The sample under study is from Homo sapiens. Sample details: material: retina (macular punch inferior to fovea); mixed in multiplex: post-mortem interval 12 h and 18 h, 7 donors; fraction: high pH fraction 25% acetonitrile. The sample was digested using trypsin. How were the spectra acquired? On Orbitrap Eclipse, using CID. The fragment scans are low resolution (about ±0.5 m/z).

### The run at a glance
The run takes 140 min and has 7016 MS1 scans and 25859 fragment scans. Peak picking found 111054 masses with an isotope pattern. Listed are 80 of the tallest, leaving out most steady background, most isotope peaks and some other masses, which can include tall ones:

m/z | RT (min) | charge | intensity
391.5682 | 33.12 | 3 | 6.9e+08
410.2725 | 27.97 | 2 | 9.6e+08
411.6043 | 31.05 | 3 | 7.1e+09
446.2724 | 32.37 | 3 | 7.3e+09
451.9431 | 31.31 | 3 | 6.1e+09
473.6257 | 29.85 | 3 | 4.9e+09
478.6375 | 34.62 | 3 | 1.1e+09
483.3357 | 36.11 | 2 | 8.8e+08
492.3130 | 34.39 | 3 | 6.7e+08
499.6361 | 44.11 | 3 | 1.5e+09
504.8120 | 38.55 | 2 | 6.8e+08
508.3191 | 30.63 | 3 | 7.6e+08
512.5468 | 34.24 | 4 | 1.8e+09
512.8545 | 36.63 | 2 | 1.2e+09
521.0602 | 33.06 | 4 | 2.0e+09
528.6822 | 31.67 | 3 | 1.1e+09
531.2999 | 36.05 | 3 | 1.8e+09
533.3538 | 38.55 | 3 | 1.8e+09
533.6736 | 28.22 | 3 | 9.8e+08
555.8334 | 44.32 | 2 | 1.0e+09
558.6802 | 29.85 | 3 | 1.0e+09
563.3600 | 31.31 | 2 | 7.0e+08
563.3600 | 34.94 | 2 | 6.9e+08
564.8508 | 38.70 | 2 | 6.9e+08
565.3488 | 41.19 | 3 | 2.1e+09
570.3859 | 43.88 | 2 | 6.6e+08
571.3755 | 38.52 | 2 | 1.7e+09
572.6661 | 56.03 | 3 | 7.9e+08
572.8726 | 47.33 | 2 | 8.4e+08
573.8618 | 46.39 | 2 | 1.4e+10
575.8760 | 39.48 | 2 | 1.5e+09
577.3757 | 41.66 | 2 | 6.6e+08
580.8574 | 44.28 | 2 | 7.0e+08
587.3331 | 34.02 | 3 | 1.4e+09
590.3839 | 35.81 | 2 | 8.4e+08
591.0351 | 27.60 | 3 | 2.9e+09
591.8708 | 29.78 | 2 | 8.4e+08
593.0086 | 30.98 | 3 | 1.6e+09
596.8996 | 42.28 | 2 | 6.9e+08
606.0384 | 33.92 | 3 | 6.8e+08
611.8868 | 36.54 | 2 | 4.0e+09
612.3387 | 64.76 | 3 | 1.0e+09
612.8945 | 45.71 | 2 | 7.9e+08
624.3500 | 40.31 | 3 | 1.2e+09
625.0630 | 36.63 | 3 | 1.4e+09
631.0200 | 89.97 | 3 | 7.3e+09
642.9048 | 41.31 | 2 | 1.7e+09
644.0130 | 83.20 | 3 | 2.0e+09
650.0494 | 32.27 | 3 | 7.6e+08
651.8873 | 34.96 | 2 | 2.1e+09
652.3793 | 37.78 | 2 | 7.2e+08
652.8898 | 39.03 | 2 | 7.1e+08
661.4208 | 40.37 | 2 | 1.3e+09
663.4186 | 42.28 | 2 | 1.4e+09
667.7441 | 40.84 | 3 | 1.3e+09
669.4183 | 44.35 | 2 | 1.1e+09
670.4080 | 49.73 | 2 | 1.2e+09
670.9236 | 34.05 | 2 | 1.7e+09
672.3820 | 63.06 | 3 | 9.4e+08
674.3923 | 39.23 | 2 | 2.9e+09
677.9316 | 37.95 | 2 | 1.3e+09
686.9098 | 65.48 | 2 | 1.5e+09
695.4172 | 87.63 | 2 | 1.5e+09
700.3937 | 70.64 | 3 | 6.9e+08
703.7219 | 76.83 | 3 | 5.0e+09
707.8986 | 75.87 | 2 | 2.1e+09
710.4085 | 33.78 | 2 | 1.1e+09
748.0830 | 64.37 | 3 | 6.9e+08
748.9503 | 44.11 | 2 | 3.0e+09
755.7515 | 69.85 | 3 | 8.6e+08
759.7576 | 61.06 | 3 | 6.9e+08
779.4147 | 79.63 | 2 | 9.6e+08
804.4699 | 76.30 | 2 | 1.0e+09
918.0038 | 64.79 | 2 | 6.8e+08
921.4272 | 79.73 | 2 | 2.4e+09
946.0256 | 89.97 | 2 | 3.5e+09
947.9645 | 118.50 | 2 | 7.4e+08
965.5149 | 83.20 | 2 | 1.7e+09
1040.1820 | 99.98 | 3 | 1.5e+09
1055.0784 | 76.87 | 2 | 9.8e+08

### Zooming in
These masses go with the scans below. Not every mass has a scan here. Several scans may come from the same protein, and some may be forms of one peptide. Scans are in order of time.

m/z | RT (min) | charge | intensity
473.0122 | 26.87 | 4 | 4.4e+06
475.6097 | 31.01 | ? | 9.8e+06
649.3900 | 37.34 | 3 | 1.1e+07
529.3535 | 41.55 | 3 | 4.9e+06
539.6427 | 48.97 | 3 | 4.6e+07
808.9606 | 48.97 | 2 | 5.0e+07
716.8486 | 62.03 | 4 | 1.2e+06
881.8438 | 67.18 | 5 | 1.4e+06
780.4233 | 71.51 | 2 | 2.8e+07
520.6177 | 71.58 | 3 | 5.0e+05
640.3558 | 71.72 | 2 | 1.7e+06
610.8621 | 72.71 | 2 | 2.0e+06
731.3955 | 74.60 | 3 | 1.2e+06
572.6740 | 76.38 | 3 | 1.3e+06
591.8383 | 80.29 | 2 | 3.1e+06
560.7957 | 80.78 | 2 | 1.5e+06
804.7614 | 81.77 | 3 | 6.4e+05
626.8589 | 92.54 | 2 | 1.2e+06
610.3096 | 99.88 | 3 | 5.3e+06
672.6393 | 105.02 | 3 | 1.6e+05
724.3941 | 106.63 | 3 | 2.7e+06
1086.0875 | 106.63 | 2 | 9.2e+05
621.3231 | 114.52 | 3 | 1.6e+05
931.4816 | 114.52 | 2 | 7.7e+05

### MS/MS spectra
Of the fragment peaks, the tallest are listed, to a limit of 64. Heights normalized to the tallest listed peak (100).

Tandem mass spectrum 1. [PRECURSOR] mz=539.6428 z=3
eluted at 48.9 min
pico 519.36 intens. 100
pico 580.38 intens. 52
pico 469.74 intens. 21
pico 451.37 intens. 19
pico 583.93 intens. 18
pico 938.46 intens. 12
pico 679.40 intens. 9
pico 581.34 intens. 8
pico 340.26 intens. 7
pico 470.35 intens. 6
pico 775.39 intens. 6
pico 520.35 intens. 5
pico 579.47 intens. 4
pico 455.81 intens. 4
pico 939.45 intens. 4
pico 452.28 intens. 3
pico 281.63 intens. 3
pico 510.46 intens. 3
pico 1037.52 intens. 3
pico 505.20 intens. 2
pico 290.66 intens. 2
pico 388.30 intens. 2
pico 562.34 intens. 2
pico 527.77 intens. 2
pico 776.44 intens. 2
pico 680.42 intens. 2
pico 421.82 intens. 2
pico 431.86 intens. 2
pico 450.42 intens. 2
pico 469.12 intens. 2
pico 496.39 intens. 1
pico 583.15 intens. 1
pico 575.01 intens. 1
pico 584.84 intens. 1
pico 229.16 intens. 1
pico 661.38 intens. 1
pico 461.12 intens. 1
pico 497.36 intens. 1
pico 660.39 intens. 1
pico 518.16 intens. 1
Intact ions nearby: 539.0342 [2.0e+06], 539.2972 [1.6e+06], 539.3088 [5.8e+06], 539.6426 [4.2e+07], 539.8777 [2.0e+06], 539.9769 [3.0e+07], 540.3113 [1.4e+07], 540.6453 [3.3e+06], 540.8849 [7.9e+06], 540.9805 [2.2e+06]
ID: [TMTpro]-QINDYVEK[TMTpro]
Estimated probability: 0.99
From: Alpha-1-antitrypsin (SERPINA1, P01009)
Ions assigned:
  290.66 y_2^2
  340.26 y_3^2
  388.30 b_4^2
  451.37 y_1
  452.28 y_1 13C
  469.74 b_5^2
  510.46 b_6-H2O^2
  519.36 b_6^2
  562.34 y_2-H2O
  580.38 y_2
  581.34 y_2 13C
  583.93 b_7^2 or y_7-H2O^2
  660.39 b_3
  679.40 y_3
  680.42 y_3 13C
  775.39 b_4
  776.44 b_4 13C
  938.46 b_5
  1037.52 b_6

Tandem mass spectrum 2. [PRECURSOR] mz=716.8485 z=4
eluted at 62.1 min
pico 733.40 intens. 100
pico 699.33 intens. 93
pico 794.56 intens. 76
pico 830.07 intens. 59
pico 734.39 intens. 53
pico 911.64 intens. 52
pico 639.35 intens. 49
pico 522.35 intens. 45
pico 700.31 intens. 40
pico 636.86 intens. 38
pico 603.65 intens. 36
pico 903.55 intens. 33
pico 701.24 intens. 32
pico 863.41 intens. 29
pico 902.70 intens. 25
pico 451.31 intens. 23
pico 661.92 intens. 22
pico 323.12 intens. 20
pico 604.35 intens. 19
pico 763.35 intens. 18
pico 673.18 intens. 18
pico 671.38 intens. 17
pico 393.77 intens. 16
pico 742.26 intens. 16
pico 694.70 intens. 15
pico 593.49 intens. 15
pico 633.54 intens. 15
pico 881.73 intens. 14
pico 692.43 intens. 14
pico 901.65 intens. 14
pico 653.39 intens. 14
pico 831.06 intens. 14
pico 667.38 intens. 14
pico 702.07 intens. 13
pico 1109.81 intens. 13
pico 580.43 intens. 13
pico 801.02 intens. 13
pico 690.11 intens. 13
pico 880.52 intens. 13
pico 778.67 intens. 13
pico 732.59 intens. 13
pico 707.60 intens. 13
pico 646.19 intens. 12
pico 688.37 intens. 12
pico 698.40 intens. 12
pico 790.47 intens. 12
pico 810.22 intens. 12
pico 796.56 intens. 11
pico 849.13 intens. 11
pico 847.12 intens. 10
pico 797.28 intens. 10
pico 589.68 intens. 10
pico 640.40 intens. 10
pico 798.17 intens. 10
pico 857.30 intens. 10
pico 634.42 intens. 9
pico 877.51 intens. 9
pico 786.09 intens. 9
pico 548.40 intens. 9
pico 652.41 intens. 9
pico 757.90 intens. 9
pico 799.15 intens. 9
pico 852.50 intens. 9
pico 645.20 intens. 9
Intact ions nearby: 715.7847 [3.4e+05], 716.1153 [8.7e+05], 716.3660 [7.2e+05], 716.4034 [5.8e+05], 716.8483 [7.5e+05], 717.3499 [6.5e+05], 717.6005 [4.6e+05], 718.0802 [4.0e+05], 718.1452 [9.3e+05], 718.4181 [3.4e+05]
ID: unidentified

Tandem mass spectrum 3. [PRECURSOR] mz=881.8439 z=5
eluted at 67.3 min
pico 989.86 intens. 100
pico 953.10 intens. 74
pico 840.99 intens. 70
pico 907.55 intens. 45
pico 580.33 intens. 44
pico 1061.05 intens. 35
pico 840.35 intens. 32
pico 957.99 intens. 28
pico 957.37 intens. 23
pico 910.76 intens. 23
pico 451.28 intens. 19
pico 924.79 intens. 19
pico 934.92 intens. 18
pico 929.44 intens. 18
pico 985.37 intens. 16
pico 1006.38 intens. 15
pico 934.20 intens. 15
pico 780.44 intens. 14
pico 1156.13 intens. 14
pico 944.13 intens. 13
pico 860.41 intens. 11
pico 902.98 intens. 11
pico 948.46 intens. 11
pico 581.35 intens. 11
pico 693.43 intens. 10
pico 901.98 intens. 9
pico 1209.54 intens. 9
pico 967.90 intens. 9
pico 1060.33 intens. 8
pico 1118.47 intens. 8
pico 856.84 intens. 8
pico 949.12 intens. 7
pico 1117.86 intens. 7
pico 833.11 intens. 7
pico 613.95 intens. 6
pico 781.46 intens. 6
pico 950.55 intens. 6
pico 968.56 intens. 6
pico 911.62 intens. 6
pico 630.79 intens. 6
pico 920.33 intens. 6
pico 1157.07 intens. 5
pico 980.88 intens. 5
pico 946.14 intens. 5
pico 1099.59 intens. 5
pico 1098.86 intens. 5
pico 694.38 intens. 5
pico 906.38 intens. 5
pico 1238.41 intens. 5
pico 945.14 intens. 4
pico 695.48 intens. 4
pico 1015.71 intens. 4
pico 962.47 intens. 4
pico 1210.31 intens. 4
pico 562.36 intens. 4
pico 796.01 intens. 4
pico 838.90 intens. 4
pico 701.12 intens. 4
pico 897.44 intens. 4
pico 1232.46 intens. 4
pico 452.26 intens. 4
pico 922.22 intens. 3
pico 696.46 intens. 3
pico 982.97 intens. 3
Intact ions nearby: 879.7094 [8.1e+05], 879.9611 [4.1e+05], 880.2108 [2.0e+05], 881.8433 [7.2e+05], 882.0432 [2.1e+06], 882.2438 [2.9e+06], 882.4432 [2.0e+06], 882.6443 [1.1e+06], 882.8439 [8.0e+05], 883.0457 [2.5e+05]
ID: [TMTpro]-HFPEAGIHYPDSTTGDGK[TMTpro]PLATDYN[Deamidated]GNC[Carbamidomethyl]SLEK[TMTpro]
Estimated probability: 0.80
Also possible: [TMTpro]-HFPEAGIHYPDSTTGDGK[TMTpro]PLATDYNGN[Deamidated]C[Carbamidomethyl]SLEK[TMTpro], probability 0.15
These differ only in where the modification sits.
From: NADH dehydrogenase [ubiquinone] 1 alpha subcomplex subunit 10, mitochondrial (NDUFA10, O95299)
Ions assigned for the first candidate:
  451.28 y_1
  452.26 y_1 13C
  562.36 y_2-H2O
  580.33 y_2
  581.35 y_2 13C
  693.43 y_3
  694.38 y_3 13C
  780.44 y_4
  781.46 y_4 13C
  840.35 b_18^3
  910.76 b_20^3
  929.44 b_14^2
  934.20 b_21^3
  944.13 y_14^2
  957.99 b_15^2
  967.90 b_22^3
  1006.38 b_23^3 or b_16-H2O^2
  1015.71 b_16^2
  1156.13 b_27^3
  1209.54 y_8-NH3 or b_28^3

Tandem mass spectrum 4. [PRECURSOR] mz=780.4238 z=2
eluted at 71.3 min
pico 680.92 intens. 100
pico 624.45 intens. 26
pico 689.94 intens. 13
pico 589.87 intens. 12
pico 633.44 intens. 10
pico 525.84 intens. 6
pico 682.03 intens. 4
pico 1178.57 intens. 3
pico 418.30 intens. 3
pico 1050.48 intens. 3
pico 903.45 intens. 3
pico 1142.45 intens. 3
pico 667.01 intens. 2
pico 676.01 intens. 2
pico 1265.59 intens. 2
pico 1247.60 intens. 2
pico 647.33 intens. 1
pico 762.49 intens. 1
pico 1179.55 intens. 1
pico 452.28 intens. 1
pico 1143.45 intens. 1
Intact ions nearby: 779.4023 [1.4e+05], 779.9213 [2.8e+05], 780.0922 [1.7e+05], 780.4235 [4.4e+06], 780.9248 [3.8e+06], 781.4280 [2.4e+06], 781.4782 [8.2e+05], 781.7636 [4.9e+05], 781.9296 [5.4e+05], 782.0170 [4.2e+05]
ID: [TMTpro]-ITQQQFQSIY
Estimated probability: 0.90
From: Recoverin (RCVRN, P35243)
Ions assigned:
  418.30 b_1
  647.33 b_3
  903.45 b_5
  1050.48 b_6
  1142.45 y_9
  1143.45 y_9 13C
  1178.57 b_7
  1179.55 b_7 13C
  1247.60 b_8-H2O
  1265.59 b_8

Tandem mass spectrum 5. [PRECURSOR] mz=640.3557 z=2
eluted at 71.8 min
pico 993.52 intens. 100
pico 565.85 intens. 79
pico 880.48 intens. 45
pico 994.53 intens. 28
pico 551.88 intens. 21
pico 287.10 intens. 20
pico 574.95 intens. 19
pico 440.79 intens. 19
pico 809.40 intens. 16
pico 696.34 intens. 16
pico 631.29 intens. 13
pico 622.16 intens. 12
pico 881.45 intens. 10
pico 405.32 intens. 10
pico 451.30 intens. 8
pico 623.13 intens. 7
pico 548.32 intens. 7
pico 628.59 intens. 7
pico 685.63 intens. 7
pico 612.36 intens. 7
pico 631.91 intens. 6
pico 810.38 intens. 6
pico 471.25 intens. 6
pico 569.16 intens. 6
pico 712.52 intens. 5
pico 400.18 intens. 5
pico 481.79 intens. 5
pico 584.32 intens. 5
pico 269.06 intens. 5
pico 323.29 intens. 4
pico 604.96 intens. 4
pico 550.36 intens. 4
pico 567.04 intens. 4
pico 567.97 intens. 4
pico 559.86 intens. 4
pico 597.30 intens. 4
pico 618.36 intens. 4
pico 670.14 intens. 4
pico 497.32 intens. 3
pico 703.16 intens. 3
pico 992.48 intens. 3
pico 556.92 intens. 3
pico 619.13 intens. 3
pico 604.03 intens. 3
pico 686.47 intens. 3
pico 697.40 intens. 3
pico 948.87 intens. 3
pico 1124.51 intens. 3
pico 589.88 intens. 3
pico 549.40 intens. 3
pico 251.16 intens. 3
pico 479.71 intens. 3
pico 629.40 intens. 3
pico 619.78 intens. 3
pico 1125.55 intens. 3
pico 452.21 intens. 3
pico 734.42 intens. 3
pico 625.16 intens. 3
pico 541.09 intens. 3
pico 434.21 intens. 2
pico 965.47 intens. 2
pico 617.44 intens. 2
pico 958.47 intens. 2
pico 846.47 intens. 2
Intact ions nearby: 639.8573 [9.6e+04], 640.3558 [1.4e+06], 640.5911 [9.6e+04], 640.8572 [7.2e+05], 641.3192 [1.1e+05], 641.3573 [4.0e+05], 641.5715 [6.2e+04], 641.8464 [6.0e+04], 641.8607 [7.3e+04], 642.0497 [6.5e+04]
ID: [TMTpro]-EYVIALHM
Estimated probability: 0.99
From: Recoverin (RCVRN, P35243)
Ions assigned:
  269.06 y_2-H2O
  287.10 y_2
  400.18 y_3
  434.21 b_1
  471.25 y_4
  565.85 b_7^2
  584.32 y_5
  597.30 b_2
  631.29 parent-H2O^2
  696.34 b_3
  697.40 b_3 13C
  809.40 b_4
  810.38 b_4 13C
  846.47 y_7
  880.48 b_5
  881.45 b_5 13C
  993.52 b_6
  994.53 b_6 13C

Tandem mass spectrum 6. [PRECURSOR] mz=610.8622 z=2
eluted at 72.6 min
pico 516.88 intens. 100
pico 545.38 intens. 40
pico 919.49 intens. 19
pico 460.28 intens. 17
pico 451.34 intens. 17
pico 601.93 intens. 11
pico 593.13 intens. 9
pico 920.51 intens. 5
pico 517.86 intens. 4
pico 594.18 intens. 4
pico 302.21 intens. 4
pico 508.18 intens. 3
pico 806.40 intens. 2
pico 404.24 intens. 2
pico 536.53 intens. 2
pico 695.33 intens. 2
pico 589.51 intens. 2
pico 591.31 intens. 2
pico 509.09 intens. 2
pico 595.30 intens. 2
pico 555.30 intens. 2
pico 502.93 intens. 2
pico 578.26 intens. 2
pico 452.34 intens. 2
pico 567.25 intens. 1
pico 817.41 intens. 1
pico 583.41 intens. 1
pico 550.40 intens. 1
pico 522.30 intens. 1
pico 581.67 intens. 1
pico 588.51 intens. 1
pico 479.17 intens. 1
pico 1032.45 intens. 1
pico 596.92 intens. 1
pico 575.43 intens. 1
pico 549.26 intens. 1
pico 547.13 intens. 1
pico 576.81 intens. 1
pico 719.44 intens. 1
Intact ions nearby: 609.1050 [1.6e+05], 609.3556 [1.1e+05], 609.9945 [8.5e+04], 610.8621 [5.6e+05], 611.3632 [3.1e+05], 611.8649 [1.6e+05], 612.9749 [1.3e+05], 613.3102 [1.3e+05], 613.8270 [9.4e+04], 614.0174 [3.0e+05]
ID: [TMTpro]-VNNSSLIGL
Estimated probability: 0.90
From: Non-selective voltage-gated ion channel VDAC1 (VDAC1, P21796)
Ions assigned:
  302.21 y_3
  404.24 b_1
  601.93 parent-H2O^2
  806.40 b_5
  919.49 b_6
  920.51 b_6 13C

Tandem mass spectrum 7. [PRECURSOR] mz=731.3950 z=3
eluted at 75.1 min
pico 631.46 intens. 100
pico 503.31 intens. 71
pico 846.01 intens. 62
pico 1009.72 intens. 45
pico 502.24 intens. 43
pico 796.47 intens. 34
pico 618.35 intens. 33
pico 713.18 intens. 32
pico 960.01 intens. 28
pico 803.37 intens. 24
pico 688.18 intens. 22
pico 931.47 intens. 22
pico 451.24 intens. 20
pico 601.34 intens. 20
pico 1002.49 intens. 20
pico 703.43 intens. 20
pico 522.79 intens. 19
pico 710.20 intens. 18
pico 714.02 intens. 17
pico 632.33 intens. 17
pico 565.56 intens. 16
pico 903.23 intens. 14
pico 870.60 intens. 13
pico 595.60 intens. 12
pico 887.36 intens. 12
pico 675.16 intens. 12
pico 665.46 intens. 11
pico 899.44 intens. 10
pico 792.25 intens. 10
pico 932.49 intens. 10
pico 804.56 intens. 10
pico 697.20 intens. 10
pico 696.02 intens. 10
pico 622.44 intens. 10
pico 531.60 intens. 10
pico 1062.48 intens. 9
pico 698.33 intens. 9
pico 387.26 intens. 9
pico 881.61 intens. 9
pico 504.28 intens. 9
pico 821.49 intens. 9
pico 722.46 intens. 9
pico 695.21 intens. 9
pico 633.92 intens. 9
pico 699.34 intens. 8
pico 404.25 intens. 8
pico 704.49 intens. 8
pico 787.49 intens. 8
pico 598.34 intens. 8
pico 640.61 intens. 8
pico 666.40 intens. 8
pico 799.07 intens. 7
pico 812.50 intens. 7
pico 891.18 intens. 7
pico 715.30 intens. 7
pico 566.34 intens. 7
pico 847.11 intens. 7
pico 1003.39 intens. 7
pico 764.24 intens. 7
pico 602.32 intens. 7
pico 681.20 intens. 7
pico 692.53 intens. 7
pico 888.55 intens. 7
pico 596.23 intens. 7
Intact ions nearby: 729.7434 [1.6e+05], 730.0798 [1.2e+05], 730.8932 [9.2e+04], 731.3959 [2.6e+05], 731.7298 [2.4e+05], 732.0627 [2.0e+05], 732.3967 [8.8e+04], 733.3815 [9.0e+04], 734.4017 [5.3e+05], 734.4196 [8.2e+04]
ID: [TMTpro]-VVPPDSYQAQAMVDIVR
Estimated probability: 0.99
From: Metabotropic glutamate receptor 6 (GRM6, O15303)
Ions assigned:
  387.26 y_3
  404.25 b_1
  502.24 y_4
  503.31 b_2
  504.28 b_2 13C
  601.34 y_5
  602.32 y_5 13C
  622.44 b_9-H2O^2
  631.46 b_9^2
  715.30 y_6-NH3
  787.49 b_12-H2O^2
  796.47 b_12^2
  803.37 y_7
  804.56 y_7 13C
  812.50 b_5
  846.01 b_13^2
  899.44 b_6
  931.47 y_8
  932.49 y_8 13C
  960.01 b_15^2
  1002.49 y_9
  1003.39 y_9 13C
  1009.72 b_16^2
  1062.48 b_7

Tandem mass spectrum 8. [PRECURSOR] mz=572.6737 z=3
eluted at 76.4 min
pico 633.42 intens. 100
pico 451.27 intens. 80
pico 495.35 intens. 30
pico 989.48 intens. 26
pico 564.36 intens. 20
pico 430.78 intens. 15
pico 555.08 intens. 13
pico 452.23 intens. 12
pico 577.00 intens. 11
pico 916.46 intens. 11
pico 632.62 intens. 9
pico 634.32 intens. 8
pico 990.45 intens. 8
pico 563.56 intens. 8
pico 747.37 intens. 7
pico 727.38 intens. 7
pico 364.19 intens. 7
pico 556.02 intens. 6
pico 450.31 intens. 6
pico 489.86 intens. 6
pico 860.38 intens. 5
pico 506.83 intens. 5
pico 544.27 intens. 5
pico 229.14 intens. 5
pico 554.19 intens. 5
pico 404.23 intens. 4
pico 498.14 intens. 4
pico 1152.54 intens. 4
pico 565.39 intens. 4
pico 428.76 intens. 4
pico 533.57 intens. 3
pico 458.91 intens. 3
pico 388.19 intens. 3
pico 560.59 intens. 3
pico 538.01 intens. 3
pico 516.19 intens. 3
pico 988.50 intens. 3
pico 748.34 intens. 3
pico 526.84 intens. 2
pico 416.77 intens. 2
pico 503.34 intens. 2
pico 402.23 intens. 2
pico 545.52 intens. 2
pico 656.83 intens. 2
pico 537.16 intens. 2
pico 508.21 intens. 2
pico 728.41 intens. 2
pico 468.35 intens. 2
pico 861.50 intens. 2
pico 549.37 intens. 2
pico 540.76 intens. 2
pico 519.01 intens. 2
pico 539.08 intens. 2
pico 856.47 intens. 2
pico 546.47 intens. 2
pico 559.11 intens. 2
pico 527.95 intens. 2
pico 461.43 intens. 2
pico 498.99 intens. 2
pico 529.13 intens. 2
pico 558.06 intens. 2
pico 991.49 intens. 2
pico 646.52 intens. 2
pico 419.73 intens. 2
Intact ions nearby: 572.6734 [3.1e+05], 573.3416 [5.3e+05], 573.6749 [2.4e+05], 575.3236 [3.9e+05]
ID: [TMTpro]-VVEDIEYLK[TMTpro]
Estimated probability: 0.99
From: NADH dehydrogenase [ubiquinone] 1 alpha subcomplex subunit 10, mitochondrial (NDUFA10, O95299)
Ions assigned:
  364.19 y_3^2
  404.23 b_1
  428.76 y_4^2
  430.78 b_5^2
  451.27 y_1
  452.23 y_1 13C
  495.35 b_6^2
  503.34 b_2
  564.36 y_2
  565.39 y_2 13C
  577.00 b_7^2
  633.42 b_8^2
  656.83 y_8^2
  727.38 y_3
  728.41 y_3 13C
  747.37 b_4
  748.34 b_4 13C
  856.47 y_4
  860.38 b_5
  861.50 b_5 13C
  989.48 b_6
  990.45 b_6 13C
  1152.54 b_7

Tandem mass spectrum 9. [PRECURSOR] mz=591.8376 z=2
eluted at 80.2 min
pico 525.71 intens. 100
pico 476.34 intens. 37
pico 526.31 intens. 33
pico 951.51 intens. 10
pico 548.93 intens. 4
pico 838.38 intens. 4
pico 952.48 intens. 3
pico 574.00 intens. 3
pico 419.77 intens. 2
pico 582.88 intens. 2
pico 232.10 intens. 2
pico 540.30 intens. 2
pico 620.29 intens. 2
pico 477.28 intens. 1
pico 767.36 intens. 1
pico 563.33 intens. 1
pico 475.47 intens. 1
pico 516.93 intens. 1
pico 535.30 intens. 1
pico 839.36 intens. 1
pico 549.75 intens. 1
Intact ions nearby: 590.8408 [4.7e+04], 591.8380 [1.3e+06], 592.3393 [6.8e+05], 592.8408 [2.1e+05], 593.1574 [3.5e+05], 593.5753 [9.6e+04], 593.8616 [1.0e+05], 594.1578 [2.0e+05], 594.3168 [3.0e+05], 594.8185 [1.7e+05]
ID: [TMTpro]-DTVFALVN
Estimated probability: 0.90
From: Alpha-1-antitrypsin (SERPINA1, P01009)
Ions assigned:
  232.10 y_2
  582.88 parent-H2O^2
  620.29 b_3
  767.36 b_4
  838.38 b_5
  839.36 b_5 13C
  951.51 b_6
  952.48 b_6 13C

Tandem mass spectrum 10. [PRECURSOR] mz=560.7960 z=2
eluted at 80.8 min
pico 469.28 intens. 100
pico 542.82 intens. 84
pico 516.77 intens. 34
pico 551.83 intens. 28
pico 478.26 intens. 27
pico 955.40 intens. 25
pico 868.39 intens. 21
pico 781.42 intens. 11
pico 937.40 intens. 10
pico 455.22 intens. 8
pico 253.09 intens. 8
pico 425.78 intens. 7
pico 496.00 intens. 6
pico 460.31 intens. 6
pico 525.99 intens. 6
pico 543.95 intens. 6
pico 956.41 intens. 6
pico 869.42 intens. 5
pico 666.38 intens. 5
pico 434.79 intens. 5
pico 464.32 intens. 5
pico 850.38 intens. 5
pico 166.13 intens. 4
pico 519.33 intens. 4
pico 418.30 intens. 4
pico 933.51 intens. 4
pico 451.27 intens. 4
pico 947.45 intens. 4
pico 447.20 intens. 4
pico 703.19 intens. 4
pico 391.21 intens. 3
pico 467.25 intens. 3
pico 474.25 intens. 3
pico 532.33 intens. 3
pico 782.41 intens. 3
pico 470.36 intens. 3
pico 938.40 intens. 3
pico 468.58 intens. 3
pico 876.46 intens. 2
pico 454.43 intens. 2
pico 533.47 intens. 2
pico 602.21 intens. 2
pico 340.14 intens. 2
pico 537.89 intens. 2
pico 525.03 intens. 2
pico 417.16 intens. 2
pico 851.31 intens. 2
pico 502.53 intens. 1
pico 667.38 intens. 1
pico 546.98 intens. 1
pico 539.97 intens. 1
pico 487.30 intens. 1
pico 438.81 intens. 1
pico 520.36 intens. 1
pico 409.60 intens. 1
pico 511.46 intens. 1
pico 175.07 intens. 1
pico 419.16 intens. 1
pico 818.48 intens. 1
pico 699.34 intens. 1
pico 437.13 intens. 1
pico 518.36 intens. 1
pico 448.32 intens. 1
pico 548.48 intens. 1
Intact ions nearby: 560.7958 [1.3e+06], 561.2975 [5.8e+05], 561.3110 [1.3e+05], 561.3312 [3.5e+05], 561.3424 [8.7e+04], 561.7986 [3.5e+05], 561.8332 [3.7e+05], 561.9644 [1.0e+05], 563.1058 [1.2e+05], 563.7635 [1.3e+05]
ID: [TMTpro]-LTFDSSF
Estimated probability: 0.99
From: Non-selective voltage-gated ion channel VDAC1 (VDAC1, P21796)
Ions assigned:
  166.13 y_1
  253.09 y_2
  340.14 y_3
  418.30 b_1
  419.16 b_1 13C
  455.22 y_4
  519.33 b_2
  520.36 b_2 13C
  551.83 parent-H2O^2
  602.21 y_5
  666.38 b_3
  667.38 b_3 13C
  703.19 y_6
  781.42 b_4
  782.41 b_4 13C
  850.38 b_5-H2O
  851.31 b_5-H2O 13C
  868.39 b_5
  869.42 b_5 13C
  937.40 b_6-H2O
  938.40 b_6-H2O 13C
  955.40 b_6
  956.41 b_6 13C

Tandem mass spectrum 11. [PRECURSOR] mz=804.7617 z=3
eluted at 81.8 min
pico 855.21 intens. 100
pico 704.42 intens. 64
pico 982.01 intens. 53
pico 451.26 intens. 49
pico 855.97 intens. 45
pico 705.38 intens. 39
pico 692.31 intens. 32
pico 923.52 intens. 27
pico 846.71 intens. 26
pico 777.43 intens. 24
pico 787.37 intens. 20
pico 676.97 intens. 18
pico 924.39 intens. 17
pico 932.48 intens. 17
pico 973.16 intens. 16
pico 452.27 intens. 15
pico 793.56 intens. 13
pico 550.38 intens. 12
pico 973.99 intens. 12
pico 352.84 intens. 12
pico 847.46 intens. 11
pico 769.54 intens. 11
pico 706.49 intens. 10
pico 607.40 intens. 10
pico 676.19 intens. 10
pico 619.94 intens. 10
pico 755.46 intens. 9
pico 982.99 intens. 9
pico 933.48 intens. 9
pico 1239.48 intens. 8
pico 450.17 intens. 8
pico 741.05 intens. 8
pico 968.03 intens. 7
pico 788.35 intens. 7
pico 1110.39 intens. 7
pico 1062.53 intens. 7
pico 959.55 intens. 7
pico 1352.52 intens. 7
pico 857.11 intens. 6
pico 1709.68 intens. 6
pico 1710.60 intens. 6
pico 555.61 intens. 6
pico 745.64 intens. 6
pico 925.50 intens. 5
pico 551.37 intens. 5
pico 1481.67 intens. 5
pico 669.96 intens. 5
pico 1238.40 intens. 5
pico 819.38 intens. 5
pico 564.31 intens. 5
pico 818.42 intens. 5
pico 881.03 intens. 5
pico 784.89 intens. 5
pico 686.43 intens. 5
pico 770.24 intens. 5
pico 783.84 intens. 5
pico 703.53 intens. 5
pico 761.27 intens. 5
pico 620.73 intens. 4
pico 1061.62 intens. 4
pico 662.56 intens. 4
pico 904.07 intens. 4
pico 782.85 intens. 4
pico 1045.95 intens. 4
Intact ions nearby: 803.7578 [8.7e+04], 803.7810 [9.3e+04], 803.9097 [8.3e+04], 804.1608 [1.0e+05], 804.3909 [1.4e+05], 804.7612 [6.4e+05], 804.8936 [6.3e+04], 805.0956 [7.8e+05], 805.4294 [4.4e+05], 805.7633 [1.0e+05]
ID: [TMTpro]-GFN[Deamidated]EGLWEIENNPGVK[TMTpro]
Estimated probability: 0.90
From: Hepatoma-derived growth factor-related protein 3 (HDGFL3, Q9Y3E1)
Ions assigned:
  352.84 y_4^2
  451.26 y_1
  452.27 y_1 13C
  550.38 y_2
  551.37 y_2 13C
  607.40 y_3
  619.94 b_8^2
  676.19 b_9^2
  686.43 y_4-H2O
  704.42 y_4
  741.05 b_10^2
  745.64 y_10^2
  818.42 y_5
  855.21 b_12^2
  923.52 b_6
  924.39 b_6 13C
  932.48 y_6
  933.48 y_6 13C
  1061.62 y_7

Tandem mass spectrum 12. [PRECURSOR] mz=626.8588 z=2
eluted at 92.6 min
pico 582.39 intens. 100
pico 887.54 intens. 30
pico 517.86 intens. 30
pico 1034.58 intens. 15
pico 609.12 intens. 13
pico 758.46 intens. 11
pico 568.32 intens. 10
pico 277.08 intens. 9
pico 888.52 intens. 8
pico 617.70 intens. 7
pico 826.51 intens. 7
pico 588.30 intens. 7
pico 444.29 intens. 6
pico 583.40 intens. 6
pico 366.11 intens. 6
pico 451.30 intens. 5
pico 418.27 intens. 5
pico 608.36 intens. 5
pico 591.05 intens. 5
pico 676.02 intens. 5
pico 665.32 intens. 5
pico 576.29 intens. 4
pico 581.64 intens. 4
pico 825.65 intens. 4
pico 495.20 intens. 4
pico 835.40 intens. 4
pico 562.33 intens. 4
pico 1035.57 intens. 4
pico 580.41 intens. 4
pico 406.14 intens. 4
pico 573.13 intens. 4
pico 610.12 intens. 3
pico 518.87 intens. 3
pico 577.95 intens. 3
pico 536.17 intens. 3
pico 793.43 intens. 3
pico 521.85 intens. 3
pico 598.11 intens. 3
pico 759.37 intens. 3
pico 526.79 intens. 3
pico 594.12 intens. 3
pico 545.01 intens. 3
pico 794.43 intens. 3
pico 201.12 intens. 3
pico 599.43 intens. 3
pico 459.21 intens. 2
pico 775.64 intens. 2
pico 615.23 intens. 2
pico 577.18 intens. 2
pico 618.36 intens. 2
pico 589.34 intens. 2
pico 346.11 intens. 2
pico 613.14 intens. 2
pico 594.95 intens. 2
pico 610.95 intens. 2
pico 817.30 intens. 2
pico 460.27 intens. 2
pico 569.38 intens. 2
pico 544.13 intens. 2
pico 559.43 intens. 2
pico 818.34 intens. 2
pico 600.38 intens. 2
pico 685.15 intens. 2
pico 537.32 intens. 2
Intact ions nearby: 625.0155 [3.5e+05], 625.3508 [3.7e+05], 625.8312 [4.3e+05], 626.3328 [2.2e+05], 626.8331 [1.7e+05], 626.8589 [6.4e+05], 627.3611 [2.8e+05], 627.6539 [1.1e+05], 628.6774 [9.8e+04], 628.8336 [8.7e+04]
ID: [TMTpro]-LGLGLEFQ[Deamidated]A
Estimated probability: 0.98
From: Non-selective voltage-gated ion channel VDAC1 (VDAC1, P21796)
Ions assigned:
  201.12 y_2-H2O
  366.11 y_3
  418.27 b_1
  495.20 y_4
  588.30 b_3
  589.34 b_3 13C
  608.36 y_5
  665.32 y_6
  758.46 b_5
  759.37 b_5 13C
  817.30 y_8-H2O
  835.40 y_8
  887.54 b_6
  888.52 b_6 13C
  1034.58 b_7
  1035.57 b_7 13C

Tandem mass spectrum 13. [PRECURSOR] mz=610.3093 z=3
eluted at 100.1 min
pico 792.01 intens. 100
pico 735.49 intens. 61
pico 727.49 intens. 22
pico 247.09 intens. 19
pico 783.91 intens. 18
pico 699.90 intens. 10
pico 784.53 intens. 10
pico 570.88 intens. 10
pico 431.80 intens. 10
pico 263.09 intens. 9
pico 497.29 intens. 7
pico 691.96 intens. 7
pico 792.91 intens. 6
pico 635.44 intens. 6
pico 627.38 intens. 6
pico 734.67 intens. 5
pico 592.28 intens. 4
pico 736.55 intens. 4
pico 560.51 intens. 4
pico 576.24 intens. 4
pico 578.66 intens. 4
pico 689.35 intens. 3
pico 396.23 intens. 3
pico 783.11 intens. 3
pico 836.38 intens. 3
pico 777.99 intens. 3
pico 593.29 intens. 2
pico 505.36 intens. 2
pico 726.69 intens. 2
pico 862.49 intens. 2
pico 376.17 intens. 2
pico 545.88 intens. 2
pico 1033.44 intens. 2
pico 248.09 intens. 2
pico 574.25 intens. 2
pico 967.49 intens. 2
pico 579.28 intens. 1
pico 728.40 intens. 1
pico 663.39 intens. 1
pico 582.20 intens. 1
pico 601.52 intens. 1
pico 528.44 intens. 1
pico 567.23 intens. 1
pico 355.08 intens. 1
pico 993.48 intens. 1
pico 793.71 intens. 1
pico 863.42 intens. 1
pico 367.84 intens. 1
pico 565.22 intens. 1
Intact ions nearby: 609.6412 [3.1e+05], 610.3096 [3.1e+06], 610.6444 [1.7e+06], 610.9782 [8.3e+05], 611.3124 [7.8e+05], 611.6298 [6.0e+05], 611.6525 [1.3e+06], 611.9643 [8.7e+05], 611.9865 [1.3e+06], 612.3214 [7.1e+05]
ID: [TMTpro]-GTEAAGAMFLEAIPM[Oxidation]
Estimated probability: 0.65
Also possible: [TMTpro]-GTEAAGAMFLEAIP[Oxidation]M, probability 0.25
These differ only in where the modification sits.
From: Alpha-1-antitrypsin (SERPINA1, P01009)
Ions assigned for the first candidate:
  263.09 y_2
  376.17 y_3
  431.80 b_7^2
  497.29 b_8^2
  570.88 b_9^2
  576.24 y_5
  592.28 b_3
  627.38 b_10^2
  663.39 b_4
  689.35 y_6
  691.96 b_11^2
  727.49 b_12^2
  783.91 b_13^2
  836.38 y_7
  862.49 b_7
  863.42 b_7 13C
  967.49 y_8
  993.48 b_8

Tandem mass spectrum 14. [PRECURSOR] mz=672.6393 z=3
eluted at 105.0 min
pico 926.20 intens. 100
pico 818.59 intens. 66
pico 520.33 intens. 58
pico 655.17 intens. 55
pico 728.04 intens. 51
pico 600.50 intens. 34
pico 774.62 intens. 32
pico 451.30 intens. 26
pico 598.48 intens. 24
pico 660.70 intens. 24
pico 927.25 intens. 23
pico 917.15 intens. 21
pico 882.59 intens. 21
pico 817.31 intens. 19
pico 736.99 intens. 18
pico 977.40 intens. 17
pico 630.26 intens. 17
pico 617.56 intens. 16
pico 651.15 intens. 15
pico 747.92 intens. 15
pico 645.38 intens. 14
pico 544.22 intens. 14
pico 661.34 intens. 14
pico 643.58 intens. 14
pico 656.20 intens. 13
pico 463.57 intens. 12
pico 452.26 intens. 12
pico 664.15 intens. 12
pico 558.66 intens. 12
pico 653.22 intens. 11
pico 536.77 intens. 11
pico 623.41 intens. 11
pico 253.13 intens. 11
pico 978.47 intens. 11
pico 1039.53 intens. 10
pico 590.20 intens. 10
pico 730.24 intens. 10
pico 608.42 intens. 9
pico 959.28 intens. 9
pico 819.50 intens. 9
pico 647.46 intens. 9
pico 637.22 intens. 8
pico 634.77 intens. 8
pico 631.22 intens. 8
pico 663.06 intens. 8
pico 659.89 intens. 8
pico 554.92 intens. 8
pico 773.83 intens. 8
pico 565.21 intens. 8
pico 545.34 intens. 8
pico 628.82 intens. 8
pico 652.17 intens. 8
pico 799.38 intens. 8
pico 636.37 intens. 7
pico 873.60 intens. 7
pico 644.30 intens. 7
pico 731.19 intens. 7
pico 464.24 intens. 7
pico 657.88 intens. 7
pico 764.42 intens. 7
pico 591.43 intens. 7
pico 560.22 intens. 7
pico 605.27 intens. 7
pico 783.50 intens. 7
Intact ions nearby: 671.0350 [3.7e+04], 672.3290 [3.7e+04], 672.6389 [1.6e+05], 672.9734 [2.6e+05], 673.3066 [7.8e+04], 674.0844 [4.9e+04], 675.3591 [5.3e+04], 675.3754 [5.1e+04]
ID: [TMTpro]-FSEEELC[Carbamidomethyl]SWYQSF
Estimated probability: 0.90
From: Recoverin (RCVRN, P35243)
Ions assigned:
  253.13 y_2
  520.33 b_6^2
  544.22 y_4
  600.50 b_7^2
  634.77 b_8-H2O^2
  728.04 b_9-H2O^2
  730.24 y_5
  736.99 b_9^2
  773.83 y_12-H2O^2
  799.38 y_6-H2O
  817.31 y_6
  818.59 b_10^2
  873.60 b_11-H2O^2
  882.59 b_11^2
  926.20 b_12^2
  977.40 y_7
  978.47 y_7 13C
  1039.53 b_6

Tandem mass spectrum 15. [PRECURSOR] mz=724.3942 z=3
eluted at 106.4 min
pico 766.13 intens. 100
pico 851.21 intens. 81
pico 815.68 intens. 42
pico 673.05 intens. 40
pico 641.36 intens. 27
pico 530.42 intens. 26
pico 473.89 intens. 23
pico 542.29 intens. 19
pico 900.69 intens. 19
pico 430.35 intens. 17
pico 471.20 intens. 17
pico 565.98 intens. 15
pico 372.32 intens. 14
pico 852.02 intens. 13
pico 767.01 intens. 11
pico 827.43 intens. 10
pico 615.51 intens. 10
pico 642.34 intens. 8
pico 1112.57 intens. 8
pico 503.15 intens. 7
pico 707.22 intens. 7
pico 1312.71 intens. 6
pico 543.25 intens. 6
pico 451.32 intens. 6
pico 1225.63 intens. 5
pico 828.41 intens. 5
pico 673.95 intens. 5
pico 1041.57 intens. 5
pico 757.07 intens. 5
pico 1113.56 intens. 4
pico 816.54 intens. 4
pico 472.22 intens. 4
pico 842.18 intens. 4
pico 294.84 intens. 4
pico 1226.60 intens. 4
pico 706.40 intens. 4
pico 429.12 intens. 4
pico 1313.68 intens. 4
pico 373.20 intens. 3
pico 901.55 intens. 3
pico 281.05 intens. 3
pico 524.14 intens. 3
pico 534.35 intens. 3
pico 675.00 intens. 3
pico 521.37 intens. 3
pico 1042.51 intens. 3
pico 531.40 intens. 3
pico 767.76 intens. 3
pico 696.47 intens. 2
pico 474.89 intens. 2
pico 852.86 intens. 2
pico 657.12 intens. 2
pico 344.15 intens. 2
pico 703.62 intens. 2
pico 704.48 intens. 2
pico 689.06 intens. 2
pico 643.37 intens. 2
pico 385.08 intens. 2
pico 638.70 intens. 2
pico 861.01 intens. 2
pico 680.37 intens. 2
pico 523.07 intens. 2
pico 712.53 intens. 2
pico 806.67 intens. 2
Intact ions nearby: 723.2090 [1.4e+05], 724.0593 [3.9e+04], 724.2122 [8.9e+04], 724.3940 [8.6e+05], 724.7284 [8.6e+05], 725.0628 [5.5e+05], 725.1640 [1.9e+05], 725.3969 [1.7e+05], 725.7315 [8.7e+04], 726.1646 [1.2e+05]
ID: [Acetyl]-TDLVAVWDVALSDGVHK[TMTpro]
Estimated probability: 0.99
From: Fas apoptotic inhibitory molecule 1 (FAIM, Q9NVQ4)
Ions assigned:
  294.84 y_2^2
  372.32 b_3
  373.20 b_3 13C
  430.35 y_5^2
  451.32 y_1
  471.20 b_4
  472.22 b_4 13C
  473.89 y_6^2
  530.42 y_7^2
  542.29 b_5
  543.25 b_5 13C
  565.98 y_8^2
  615.51 y_9^2
  641.36 b_6
  642.34 b_6 13C
  673.05 y_10^2
  766.13 y_11^2
  815.68 y_12^2
  827.43 b_7
  828.41 b_7 13C
  851.21 y_13^2
  900.69 y_14^2
  1112.57 b_10
  1113.56 b_10 13C
  1225.63 b_11
  1226.60 b_11 13C
  1312.71 b_12
  1313.68 b_12 13C

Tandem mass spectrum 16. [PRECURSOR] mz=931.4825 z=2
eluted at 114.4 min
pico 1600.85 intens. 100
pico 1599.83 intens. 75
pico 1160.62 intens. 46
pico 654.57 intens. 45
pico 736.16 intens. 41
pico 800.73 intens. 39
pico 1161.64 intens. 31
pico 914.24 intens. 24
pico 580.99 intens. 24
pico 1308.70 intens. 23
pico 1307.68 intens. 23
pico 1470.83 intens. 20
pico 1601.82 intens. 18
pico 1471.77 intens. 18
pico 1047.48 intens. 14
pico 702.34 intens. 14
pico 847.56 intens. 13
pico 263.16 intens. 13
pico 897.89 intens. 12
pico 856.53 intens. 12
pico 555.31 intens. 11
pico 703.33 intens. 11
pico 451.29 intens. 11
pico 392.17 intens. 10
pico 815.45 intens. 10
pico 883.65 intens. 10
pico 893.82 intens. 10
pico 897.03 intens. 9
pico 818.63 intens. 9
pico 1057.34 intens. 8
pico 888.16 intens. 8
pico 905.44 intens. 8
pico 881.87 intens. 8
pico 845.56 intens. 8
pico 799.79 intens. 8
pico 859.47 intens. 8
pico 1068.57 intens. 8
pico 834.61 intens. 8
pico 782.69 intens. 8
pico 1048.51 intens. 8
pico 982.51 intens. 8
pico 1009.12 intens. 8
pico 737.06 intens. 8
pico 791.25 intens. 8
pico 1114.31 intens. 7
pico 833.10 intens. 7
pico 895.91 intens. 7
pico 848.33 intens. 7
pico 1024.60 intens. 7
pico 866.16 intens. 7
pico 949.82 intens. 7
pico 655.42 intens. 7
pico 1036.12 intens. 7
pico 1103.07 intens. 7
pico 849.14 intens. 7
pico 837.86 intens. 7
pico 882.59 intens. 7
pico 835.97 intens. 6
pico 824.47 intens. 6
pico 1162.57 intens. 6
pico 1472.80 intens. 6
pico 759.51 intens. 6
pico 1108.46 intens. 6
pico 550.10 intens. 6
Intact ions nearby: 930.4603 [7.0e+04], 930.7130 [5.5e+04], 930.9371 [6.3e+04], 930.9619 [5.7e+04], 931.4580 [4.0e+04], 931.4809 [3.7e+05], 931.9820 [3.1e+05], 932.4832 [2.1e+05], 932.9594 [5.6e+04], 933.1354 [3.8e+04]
ID: [TMTpro]-GLSEGVEALFYEPF
Estimated probability: 0.99
From: Intermembrane lipid transfer protein VPS13C (VPS13C, Q709C8)
Ions assigned:
  263.16 y_2
  392.17 y_3
  555.31 y_4
  702.34 y_5
  815.45 y_6
  847.56 b_6
  1047.48 b_8
  1048.51 b_8 13C
  1160.62 b_9
  1161.64 b_9 13C
  1307.68 b_10
  1308.70 b_10 13C
  1470.83 b_11
  1471.77 b_11 13C
  1599.83 b_12

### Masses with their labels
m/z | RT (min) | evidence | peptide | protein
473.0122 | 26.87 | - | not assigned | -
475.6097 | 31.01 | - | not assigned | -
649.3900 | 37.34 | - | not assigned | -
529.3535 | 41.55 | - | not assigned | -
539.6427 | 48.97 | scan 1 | [TMTpro]-QINDYVEK[TMTpro] | SERPINA1
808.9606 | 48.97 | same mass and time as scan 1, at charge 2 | [TMTpro]-QINDYVEK[TMTpro] | SERPINA1
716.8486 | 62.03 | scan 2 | not assigned | -
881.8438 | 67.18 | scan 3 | [TMTpro]-HFPEAGIHYPDSTTGDGK[TMTpro]PLATDYN[Deamidated]GNC[Carbamidomethyl]SLEK[TMTpro] (site uncertain) | NDUFA10
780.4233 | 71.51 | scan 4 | [TMTpro]-ITQQQFQSIY | RCVRN
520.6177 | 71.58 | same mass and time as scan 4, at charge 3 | [TMTpro]-ITQQQFQSIY | RCVRN
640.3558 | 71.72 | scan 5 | [TMTpro]-EYVIALHM | RCVRN
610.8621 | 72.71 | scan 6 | [TMTpro]-VNNSSLIGL | VDAC1
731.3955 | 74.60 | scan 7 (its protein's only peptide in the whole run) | [TMTpro]-VVPPDSYQAQAMVDIVR | GRM6 (rests on one peptide)
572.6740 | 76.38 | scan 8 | [TMTpro]-VVEDIEYLK[TMTpro] | NDUFA10
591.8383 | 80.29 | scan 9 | [TMTpro]-DTVFALVN | SERPINA1
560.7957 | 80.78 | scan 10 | [TMTpro]-LTFDSSF | VDAC1
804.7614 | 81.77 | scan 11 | [TMTpro]-GFN[Deamidated]EGLWEIENNPGVK[TMTpro] | HDGFL3
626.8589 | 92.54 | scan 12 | [TMTpro]-LGLGLEFQ[Deamidated]A | VDAC1
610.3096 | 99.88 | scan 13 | [TMTpro]-GTEAAGAMFLEAIPM[Oxidation] (site uncertain) | SERPINA1
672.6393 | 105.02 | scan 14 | [TMTpro]-FSEEELC[Carbamidomethyl]SWYQSF | RCVRN
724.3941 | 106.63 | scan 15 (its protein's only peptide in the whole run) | [Acetyl]-TDLVAVWDVALSDGVHK[TMTpro] | FAIM (rests on one peptide)
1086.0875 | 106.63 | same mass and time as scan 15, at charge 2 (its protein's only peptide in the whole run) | [Acetyl]-TDLVAVWDVALSDGVHK[TMTpro] | FAIM (rests on one peptide)
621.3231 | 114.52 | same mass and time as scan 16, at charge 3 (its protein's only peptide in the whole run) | [TMTpro]-GLSEGVEALFYEPF | VPS13C (rests on one peptide)
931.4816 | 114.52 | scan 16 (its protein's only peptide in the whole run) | [TMTpro]-GLSEGVEALFYEPF | VPS13C (rests on one peptide)

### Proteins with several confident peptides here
- Scans 1, 9 and 13: 3 peptides of Alpha-1-antitrypsin (SERPINA1, P01009). These scans cover residues 180-187, 203-210 and 368-382 of its 418 residues.
- Scans 3 and 8: 2 peptides of NADH dehydrogenase [ubiquinone] 1 alpha subcomplex subunit 10, mitochondrial (NDUFA10, O95299). These scans cover residues 85-116 and 269-277 of its 355 residues.
- Scans 4, 5 and 14: 3 peptides of Recoverin (RCVRN, P35243). These scans cover residues 23-35, 44-53 and 85-92 of its 200 residues.
- Scans 6, 10 and 12: 3 peptides of Non-selective voltage-gated ion channel VDAC1 (VDAC1, P21796). These scans cover residues 97-103, 237-245 and 275-283 of its 283 residues.